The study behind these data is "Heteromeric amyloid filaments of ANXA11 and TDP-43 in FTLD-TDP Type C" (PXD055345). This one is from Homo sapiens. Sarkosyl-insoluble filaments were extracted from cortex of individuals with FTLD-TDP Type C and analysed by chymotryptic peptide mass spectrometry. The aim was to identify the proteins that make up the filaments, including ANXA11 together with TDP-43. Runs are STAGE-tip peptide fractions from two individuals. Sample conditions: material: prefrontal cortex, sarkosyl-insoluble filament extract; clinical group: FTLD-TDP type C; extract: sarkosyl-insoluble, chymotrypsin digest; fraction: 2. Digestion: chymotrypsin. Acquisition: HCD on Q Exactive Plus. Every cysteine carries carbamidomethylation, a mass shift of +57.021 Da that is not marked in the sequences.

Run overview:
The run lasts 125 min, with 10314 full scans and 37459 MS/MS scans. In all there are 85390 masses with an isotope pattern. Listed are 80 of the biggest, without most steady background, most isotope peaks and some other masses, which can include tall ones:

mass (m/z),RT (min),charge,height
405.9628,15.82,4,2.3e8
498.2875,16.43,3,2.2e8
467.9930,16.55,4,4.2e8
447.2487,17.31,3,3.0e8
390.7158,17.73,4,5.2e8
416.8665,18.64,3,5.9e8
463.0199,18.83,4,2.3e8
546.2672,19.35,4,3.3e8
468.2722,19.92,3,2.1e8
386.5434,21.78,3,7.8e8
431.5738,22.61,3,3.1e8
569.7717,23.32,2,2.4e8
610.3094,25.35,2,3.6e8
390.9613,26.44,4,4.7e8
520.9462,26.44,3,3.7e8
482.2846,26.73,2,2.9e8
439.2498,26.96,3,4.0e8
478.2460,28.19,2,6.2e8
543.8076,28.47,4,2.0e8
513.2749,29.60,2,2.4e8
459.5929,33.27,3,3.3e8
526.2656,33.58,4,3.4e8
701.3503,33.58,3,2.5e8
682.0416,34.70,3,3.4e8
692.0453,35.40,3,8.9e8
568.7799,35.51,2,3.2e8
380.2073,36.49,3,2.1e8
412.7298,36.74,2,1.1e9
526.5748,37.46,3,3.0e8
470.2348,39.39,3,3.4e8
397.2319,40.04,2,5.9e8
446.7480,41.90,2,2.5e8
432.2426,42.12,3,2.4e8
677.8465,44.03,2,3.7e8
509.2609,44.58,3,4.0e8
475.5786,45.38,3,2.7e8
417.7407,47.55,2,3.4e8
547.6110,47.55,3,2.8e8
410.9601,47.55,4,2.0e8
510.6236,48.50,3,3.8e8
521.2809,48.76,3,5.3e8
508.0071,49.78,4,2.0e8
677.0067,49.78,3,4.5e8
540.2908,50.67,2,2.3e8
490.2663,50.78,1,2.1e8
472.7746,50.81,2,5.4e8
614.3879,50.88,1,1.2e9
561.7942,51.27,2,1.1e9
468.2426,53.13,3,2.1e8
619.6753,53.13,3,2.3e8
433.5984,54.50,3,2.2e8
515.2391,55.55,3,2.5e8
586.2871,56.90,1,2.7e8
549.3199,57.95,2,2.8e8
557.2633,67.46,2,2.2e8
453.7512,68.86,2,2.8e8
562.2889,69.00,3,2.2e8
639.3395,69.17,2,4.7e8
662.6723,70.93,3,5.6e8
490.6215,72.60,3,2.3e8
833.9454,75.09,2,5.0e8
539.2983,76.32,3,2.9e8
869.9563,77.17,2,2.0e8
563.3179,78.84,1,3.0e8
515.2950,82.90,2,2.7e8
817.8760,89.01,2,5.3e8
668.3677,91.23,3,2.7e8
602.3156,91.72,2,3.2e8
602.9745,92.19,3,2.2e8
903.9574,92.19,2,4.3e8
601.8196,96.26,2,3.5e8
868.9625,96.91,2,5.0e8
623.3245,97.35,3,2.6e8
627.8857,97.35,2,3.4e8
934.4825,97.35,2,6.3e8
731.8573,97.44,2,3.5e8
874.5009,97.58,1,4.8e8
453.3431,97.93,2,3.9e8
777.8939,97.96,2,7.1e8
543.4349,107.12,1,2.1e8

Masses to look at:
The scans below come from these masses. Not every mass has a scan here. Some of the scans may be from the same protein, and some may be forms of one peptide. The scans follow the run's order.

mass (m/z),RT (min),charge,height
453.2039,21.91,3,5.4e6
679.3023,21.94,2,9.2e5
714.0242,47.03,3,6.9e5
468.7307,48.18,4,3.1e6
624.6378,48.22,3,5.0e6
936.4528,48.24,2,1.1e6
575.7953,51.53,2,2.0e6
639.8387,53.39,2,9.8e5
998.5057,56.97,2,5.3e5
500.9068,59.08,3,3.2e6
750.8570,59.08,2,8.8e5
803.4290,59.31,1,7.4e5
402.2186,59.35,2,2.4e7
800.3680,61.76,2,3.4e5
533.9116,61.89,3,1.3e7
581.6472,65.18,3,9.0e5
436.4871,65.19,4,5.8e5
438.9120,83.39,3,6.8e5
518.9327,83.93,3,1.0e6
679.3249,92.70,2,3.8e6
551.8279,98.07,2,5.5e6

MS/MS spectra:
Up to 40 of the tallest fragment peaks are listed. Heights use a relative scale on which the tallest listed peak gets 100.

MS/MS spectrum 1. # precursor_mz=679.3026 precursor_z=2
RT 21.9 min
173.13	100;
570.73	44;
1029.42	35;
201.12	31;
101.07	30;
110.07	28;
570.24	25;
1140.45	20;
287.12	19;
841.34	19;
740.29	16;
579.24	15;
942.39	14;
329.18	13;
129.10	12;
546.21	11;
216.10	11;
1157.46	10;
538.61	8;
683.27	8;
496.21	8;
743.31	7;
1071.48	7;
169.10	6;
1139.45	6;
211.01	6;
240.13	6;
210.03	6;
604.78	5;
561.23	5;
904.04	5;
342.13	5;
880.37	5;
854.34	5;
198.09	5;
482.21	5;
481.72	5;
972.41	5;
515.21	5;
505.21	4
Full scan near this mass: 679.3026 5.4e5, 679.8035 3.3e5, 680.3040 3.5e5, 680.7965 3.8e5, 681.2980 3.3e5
Assigned peaks: 287.12 y2+, 546.21 y4+, 683.27 y5+, 740.29 y6+, 841.34 y7+, 942.39 y8+, 1029.42 y9+, 515.21 y9++, 1157.46 y10+, 579.24 y10++, 201.12 b2+, 329.18 b3+, 972.41 b9+, 1071.48 b10+, 604.78 b11++, 1139.45 y10-H2O+, 1140.45 y10-NH3+, 570.24 y10-H2O++, 570.73 y10-NH3++, 173.13 a2+, 198.09 internal QS-H2O, 216.10 internal QS, 101.07 Imm-Q, 110.07 Imm-H
Proposed sequence: TVQSTTGHCVHM (99%)
From: Heterogeneous nuclear ribonucleoprotein F (HNRNPF, P52597)

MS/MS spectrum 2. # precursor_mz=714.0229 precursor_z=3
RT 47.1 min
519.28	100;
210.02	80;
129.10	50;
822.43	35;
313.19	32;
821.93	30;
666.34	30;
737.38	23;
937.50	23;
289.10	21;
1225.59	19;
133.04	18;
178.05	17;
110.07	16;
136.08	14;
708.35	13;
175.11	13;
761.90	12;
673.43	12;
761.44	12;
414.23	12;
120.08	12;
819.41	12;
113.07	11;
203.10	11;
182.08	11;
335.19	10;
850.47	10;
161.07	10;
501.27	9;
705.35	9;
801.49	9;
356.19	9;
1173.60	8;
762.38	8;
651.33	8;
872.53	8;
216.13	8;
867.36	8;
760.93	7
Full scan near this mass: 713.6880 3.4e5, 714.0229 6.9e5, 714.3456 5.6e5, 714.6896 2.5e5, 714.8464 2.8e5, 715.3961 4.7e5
Assigned peaks: -
Proposed sequence: unidentified

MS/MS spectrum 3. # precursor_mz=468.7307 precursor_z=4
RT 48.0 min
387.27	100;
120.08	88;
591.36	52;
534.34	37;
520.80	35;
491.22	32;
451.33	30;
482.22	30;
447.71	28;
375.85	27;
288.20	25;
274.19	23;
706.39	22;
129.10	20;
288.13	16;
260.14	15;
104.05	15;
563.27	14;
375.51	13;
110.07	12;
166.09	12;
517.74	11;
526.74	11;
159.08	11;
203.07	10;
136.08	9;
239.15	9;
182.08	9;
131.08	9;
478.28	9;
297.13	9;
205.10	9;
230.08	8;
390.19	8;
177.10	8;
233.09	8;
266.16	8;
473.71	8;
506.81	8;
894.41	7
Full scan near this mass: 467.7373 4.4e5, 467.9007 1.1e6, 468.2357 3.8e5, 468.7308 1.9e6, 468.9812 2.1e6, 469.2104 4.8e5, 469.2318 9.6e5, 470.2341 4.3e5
Assigned peaks: 288.20 y2+, 387.27 y3+, 534.34 y4+, 591.36 y5+, 706.39 y6+, 266.16 b2+, 177.10 b3++, 390.19 b8++, 894.41 b9+, 447.71 b9++, 491.22 b10++, 526.74 b11++, 482.22 b10-H2O++, 517.74 b11-H2O++, 131.08 internal SA-CO, 159.08 internal SA, 203.07 internal DS, 205.10 internal GF, 230.08 internal ND, 110.07 Imm-H, 120.08 Imm-F
Proposed sequence: KHSGPNSADSANDGFVRL (99%)
From: Heterogeneous nuclear ribonucleoprotein F (HNRNPF, P52597)

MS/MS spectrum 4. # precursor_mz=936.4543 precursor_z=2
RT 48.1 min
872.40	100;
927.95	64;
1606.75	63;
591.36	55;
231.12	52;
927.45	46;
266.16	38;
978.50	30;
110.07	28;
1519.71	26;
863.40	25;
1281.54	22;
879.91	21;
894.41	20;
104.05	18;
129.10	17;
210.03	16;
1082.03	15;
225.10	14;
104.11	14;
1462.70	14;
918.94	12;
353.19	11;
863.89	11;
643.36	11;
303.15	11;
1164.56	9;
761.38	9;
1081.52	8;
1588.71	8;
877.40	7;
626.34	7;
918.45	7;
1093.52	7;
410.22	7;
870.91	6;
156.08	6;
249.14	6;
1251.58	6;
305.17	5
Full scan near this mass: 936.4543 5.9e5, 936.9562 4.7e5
The same neutral mass as scan 3, in a different charge state and at about the same time. The peaks in common include scan 3's b2+, b9+ and y5+.
Assigned peaks: 591.36 y5+, 978.50 y9+, 1093.52 y10+, 1164.56 y11+, 1462.70 y14+, 1519.71 y15+, 1606.75 y16+, 872.40 y17++, 266.16 b2+, 353.19 b3+, 410.22 b4+, 894.41 b9+, 1281.54 b13+, 870.91 b17++, 863.40 y17-H2O++, 863.89 y17-NH3++, 249.14 b2-NH3+, 927.45 parent-H2O++, 927.95 parent-NH3++, 225.10 internal HS, 110.07 Imm-H
Proposed sequence: KHSGPNSADSANDGFVRL (99%)
From: Heterogeneous nuclear ribonucleoprotein F (HNRNPF, P52597)

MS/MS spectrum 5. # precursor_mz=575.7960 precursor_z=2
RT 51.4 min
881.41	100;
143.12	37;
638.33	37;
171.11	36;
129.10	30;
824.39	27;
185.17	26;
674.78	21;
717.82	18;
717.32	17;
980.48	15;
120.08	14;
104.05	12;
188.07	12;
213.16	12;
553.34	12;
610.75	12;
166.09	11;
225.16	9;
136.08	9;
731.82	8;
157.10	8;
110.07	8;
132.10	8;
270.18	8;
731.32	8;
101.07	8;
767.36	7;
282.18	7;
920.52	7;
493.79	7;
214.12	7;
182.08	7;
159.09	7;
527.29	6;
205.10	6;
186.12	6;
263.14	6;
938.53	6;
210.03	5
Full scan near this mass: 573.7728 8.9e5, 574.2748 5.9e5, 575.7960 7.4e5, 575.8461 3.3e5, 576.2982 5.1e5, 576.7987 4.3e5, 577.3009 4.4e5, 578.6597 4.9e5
Assigned peaks: 166.09 y1+, 638.33 y6+, 767.36 y7+, 824.39 y8+, 881.41 y9+, 980.48 y10+, 171.11 b2+, 270.18 b3+, 143.12 a2+, 129.10 internal VG-CO, 157.10 internal VG, 185.17 internal LV-CO, 213.16 internal LV, 214.12 internal VGG, 120.08 Imm-F
Proposed sequence: GLVGGEGGRTTF (99%)
From: Tenascin-R (TNR, Q92752)

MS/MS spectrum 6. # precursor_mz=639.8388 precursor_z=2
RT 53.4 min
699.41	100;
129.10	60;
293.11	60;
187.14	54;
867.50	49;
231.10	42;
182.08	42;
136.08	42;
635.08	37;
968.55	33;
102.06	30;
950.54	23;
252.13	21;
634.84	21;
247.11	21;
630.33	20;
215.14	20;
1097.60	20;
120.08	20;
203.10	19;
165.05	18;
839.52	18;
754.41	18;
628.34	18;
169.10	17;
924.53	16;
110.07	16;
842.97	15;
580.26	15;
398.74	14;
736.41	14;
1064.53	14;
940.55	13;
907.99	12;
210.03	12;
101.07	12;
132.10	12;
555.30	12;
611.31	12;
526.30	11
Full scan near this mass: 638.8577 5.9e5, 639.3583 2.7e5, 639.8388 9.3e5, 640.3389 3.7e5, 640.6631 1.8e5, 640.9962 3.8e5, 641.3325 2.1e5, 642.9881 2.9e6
Assigned peaks: 182.08 y1+, 580.26 y5+, 1064.53 y9+, 215.14 b2+, 699.41 b6+, 398.74 b7++, 867.50 b8+, 968.55 b9+, 1097.60 b10+, 293.11 y2-H2O+, 950.54 b9-H2O+, 187.14 a2+, 940.55 a9+, 169.10 internal PA, 203.10 internal TE-CO, 231.10 internal TE, 102.06 Imm-E, 136.08 Imm-Y
Proposed sequence: TITRLNPATEY (99%)
From: Tenascin-R (TNR, Q92752)

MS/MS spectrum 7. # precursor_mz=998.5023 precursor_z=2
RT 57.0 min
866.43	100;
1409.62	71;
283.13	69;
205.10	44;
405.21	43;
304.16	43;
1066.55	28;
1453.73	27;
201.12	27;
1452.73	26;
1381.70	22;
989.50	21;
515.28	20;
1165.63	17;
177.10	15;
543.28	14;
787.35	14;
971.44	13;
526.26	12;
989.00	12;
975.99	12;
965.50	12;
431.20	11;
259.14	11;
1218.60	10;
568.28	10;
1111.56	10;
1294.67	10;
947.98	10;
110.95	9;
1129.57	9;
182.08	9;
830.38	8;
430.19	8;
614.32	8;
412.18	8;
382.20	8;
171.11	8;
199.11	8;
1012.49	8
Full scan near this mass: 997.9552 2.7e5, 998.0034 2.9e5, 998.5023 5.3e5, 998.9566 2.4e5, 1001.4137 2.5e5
Assigned peaks: 182.08 y1+, 526.26 y4+, 866.43 y7+, 965.50 y8+, 1066.55 y9+, 1165.63 y10+, 1294.67 y11+, 1381.70 y12+, 1452.73 y13+, 199.11 b2+, 430.19 b5+, 543.28 b6+, 614.32 b7+, 830.38 b9+, 1129.57 b12+, 412.18 b5-H2O+, 1012.49 b11-H2O+, 1111.56 b12-H2O+, 171.11 a2+, 515.28 a6+, 989.00 parent-H2O++, 989.50 parent-NH3++, 201.12 internal VT, 1453.73 y13+ iso1
Proposed sequence: TPSSGIASEVTVPKDRTSY as its M+1 isotope (99%)
From: Tenascin-R (TNR, Q92752)

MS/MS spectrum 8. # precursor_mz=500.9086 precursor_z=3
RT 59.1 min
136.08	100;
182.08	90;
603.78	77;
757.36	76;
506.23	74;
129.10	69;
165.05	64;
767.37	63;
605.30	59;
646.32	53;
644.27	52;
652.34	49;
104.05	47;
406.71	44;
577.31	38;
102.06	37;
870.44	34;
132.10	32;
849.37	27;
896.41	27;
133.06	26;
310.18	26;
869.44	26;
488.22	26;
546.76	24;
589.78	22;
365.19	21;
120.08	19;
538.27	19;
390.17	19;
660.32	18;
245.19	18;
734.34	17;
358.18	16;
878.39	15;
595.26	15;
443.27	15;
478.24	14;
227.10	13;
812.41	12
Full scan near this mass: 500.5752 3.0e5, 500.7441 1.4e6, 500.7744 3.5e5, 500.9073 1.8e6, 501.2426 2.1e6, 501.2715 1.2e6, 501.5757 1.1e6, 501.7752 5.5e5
Assigned peaks: 182.08 y1+, 652.34 y5+, 767.37 y6+, 896.41 y7+, 506.23 b4+, 605.30 b5+, 734.34 b6+, 849.37 b7+, 546.76 b9++, 603.78 b10++, 660.32 b11++, 878.39 y7-H2O+, 488.22 b4-H2O+, 595.26 b10-NH3++, 478.24 a4+, 577.31 a5+, 358.18 internal SRN, 102.06 Imm-E, 120.08 Imm-F, 136.08 Imm-Y
Proposed sequence: DRFSVEDSRNLY (99%)
From: Tenascin-R (TNR, Q92752)

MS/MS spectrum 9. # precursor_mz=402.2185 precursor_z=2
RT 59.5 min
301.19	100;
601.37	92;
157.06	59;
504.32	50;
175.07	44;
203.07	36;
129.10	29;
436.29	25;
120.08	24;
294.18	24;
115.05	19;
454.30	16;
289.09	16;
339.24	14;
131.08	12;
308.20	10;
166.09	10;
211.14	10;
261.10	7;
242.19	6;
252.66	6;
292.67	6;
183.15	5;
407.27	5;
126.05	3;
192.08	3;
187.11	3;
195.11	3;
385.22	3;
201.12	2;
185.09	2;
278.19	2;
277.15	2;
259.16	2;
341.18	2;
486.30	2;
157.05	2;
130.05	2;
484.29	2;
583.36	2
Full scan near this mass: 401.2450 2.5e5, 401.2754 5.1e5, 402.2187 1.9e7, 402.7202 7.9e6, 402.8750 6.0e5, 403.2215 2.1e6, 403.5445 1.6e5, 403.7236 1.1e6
Assigned peaks: 166.09 y1+, 294.18 y2+, 407.27 y3+, 504.32 y4+, 252.66 y4++, 601.37 y5+, 301.19 y5++, 203.07 b2+, 277.15 y2-NH3+, 486.30 y4-H2O+, 292.67 y5-NH3++, 175.07 a2+, 183.15 internal PL-CO, 195.11 internal PP, 211.14 internal PL, 242.19 internal LK, 308.20 internal PPL, 339.24 internal PLK, 436.29 internal PPLK, 120.08 Imm-F
Proposed sequence: SDPPLKF (99%)
From: Heterogeneous nuclear ribonucleoprotein F (HNRNPF, P52597)

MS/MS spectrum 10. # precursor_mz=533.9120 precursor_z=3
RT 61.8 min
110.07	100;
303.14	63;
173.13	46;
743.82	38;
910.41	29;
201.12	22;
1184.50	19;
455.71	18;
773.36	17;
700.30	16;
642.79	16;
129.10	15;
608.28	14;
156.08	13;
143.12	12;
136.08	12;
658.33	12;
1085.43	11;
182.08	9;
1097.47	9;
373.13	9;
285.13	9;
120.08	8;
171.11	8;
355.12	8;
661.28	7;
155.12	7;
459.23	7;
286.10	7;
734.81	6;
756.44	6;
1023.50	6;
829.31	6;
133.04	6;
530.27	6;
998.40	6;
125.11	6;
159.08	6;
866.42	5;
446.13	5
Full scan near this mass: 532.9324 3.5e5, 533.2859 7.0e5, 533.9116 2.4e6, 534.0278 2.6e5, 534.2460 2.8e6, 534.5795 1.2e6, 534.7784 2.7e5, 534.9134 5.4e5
Assigned peaks: 303.14 y2+, 459.23 y4+, 530.27 y5+, 658.33 y7+, 773.36 y8+, 910.41 y9+, 455.71 y9++, 1023.50 y10+, 642.79 y12++, 700.30 y13++, 743.82 y14++, 201.12 b2+, 285.13 y2-H2O+, 734.81 y14-H2O++, 173.13 a2+, 110.07 Imm-H, 120.08 Imm-F, 133.04 Imm-C(cam)
Proposed sequence: LSDCTIHDGAAGVHF (99%)
From: Heterogeneous nuclear ribonucleoprotein F (HNRNPF, P52597)

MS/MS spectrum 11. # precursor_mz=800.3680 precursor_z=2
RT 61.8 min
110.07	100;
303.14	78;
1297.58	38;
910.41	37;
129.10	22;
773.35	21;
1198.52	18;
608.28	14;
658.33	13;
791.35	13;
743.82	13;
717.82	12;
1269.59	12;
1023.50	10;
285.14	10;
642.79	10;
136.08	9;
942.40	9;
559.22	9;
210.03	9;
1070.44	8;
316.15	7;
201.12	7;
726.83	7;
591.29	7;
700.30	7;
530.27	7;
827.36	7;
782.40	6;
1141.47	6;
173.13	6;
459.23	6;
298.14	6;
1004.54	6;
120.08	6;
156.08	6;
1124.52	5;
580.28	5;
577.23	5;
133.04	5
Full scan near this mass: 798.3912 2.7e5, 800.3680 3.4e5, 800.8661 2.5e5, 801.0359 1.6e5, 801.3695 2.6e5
Same neutral mass as scan 10, in a different charge state and at about the same time. Shared peaks include scan 10's y5+, y7+, y8+, y9+, y10+, y12++, y13++ and y14++.
Assigned peaks: 303.14 y2+, 459.23 y4+, 530.27 y5+, 658.33 y7+, 773.35 y8+, 910.41 y9+, 1023.50 y10+, 642.79 y12++, 700.30 y13++, 743.82 y14++, 201.12 b2+, 316.15 b3+, 577.23 b5+, 827.36 b7+, 942.40 b8+, 1070.44 b10+, 1198.52 b12+, 1297.58 b13+, 717.82 b14++, 285.14 y2-H2O+, 298.14 b3-H2O+, 559.22 b5-H2O+, 173.13 a2+, 1269.59 a13+, 791.35 parent-H2O++, 110.07 Imm-H, 120.08 Imm-F, 133.04 Imm-C(cam)
Proposed sequence: LSDCTIHDGAAGVHF (90%)
From: Heterogeneous nuclear ribonucleoprotein F (HNRNPF, P52597)

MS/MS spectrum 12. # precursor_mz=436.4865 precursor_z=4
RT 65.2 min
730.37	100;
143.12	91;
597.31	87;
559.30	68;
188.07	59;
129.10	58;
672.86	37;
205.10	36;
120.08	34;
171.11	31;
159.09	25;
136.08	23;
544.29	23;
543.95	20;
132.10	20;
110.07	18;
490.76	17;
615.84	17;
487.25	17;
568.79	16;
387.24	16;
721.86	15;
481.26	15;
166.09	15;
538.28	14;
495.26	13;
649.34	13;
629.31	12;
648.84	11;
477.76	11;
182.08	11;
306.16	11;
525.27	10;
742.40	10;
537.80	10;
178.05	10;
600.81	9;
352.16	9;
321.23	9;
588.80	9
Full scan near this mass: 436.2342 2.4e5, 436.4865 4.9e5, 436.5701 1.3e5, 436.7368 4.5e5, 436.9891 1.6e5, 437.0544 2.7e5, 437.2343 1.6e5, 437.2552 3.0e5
Assigned peaks: 182.08 y1+, 490.76 y8++, 559.30 y9++, 615.84 y10++, 672.86 y11++, 730.37 y12++, 487.25 y12+++, 543.95 y14+++, 171.11 b2+, 721.86 y12-NH3++, 495.26 b5-H2O+, 143.12 a2+, 110.07 Imm-H, 136.08 Imm-Y, 544.29 y14+++ iso1
Proposed sequence: LGLDNIHRITSQGRY (99%)
From: Tenascin-R (TNR, Q92752)

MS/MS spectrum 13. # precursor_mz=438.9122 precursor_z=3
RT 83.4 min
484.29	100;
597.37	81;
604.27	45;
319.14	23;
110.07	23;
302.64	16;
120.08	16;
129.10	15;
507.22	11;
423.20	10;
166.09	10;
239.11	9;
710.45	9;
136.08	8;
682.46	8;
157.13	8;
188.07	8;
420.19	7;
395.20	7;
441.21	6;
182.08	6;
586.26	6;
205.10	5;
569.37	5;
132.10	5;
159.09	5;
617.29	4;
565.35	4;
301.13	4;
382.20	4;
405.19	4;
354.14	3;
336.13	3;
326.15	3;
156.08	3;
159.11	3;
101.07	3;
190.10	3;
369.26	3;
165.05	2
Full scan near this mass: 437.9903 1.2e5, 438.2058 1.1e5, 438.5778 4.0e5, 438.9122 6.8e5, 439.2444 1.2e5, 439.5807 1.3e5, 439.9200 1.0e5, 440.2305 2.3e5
Assigned peaks: 182.08 y1+, 319.14 y2+, 420.19 y3+, 507.22 y4+, 604.27 y5+, 302.64 y5++, 369.26 b3+, 484.29 b4+, 597.37 b5+, 710.45 b6+, 301.13 y2-H2O+, 586.26 y5-H2O+, 569.37 a5+, 682.46 a6+, 239.11 internal TH, 326.15 internal STH, 423.20 internal PSTH, 110.07 Imm-H, 136.08 Imm-Y
Proposed sequence: RLVDLLPSTHY as its M+1 isotope (99%)
From: Tenascin-R (TNR, Q92752)

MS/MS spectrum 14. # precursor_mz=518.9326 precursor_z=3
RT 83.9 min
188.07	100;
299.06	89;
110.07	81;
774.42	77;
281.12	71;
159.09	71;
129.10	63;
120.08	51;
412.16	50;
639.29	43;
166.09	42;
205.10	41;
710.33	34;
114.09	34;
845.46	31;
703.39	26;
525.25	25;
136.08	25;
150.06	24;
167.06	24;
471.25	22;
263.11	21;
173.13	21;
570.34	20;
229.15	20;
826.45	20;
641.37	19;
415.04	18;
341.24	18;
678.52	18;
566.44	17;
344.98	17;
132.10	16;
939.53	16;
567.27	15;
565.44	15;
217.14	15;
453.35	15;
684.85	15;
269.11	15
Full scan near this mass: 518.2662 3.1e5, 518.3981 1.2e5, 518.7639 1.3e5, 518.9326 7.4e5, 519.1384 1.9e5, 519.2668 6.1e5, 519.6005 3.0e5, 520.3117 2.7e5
Assigned peaks: 205.10 y1+, 703.39 y5+, 774.42 y6+, 845.46 y7+, 471.25 y12+++, 281.12 b2+, 412.16 b3+, 525.25 b4+, 639.29 b5+, 710.33 b6+, 263.11 b2-H2O+, 269.11 internal HM, 110.07 Imm-H, 159.09 Imm-W
Proposed sequence: [+42.0106]-THMLNAAADRVKW (99%)
From: ATP-binding cassette sub-family D member 2 (ABCD2, Q9UBJ2)

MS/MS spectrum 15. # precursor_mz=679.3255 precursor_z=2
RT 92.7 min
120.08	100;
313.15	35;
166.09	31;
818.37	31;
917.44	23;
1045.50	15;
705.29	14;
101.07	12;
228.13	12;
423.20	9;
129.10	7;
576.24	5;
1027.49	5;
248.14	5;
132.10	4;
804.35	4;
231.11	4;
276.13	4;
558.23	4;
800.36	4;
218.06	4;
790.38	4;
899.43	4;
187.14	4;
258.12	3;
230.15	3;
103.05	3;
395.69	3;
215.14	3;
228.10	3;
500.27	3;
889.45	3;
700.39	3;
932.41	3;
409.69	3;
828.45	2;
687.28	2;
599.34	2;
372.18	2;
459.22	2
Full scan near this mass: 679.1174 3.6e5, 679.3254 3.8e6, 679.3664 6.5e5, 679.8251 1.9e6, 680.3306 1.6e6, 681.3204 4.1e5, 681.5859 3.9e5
Assigned peaks: 166.09 y1+, 313.15 y2+, 218.06 b2+, 576.24 b5+, 705.29 b6+, 818.37 b7+, 409.69 b7++, 917.44 b8+, 459.22 b8++, 1045.50 b9+, 423.20 y3-H2O+, 558.23 b5-H2O+, 687.28 b6-H2O+, 800.36 b7-H2O+, 899.43 b8-H2O+, 1027.49 b9-H2O+, 790.38 a7+, 228.13 internal VQ, 230.15 internal TK, 248.14 internal QF-CO, 276.13 internal QF, 372.18 internal EEI, 500.27 internal KEEI, 101.07 Imm-Q, 120.08 Imm-F
Proposed sequence: GCTKEEIVQFF (99%)
From: Heterogeneous nuclear ribonucleoprotein F (HNRNPF, P52597)

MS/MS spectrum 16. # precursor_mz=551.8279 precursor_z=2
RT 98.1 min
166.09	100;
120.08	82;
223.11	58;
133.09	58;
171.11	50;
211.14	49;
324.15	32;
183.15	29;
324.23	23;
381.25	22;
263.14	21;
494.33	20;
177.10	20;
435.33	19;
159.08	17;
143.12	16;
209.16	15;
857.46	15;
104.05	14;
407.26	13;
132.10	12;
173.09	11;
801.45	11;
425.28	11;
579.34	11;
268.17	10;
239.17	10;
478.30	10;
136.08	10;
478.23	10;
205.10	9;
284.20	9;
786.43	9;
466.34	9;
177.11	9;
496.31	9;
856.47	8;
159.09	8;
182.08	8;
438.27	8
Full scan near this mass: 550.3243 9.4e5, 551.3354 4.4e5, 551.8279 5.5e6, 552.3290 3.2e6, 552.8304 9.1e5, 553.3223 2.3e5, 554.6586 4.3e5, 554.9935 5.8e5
Assigned peaks: 166.09 y1+, 223.11 y2+, 324.15 y3+, 171.11 b2+, 284.20 b3+, 381.25 b4+, 494.33 b5+, 205.10 y2-H2O+, 478.23 y5-H2O+, 801.45 y8-H2O+, 143.12 a2+, 466.34 a5+, 159.08 internal TG, 173.09 internal TA, 183.15 internal IP-CO, 211.14 internal IP, 324.23 internal IPI, 425.28 internal PIIT, 496.31 internal PIITA, 120.08 Imm-F
Proposed sequence: VAIPIITATGF (99%)
From: ATP-binding cassette sub-family D member 2 (ABCD2, Q9UBJ2)

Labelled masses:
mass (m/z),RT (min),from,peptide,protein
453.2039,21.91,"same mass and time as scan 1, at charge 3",TVQSTTGHCVHM,HNRNPF
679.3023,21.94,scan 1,TVQSTTGHCVHM,HNRNPF
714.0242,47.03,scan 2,unknown,-
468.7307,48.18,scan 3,KHSGPNSADSANDGFVRL,HNRNPF
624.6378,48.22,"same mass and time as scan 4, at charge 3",KHSGPNSADSANDGFVRL,HNRNPF
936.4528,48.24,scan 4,KHSGPNSADSANDGFVRL,HNRNPF
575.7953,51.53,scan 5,GLVGGEGGRTTF,TNR
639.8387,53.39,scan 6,TITRLNPATEY,TNR
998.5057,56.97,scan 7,TPSSGIASEVTVPKDRTSY as its M+1 isotope,TNR
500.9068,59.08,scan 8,DRFSVEDSRNLY,TNR
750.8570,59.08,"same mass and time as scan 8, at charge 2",DRFSVEDSRNLY,TNR
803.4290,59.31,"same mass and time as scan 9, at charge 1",SDPPLKF,HNRNPF
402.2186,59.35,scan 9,SDPPLKF,HNRNPF
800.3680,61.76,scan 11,LSDCTIHDGAAGVHF,HNRNPF
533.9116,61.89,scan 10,LSDCTIHDGAAGVHF,HNRNPF
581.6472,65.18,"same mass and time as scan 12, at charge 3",LGLDNIHRITSQGRY,TNR
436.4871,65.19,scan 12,LGLDNIHRITSQGRY,TNR
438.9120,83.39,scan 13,RLVDLLPSTHY as its M+1 isotope,TNR
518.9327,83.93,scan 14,[+42.0106]-THMLNAAADRVKW,ABCD2
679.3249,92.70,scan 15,GCTKEEIVQFF,HNRNPF
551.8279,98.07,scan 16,VAIPIITATGF,ABCD2

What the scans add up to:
- Scans 1, 3, 4, 9, 10, 11 and 15: 5 peptides of Heterogeneous nuclear ribonucleoprotein F (HNRNPF, P52597). These scans cover residues 31-45, 98-115, 121-131, 195-201 and 282-293 of its 415 residues.
- Scans 5, 6, 7, 8, 12 and 13: 6 peptides of Tenascin-R (TNR, Q92752). These scans cover residues 539-550, 721-739, 919-929, 1007-1017, 1210-1224 and 1242-1253 of its 1358 residues.
- Scans 14 and 16: 2 peptides of ATP-binding cassette sub-family D member 2 (ABCD2, Q9UBJ2). These scans cover residues 2-14 and 360-370 of its 740 residues.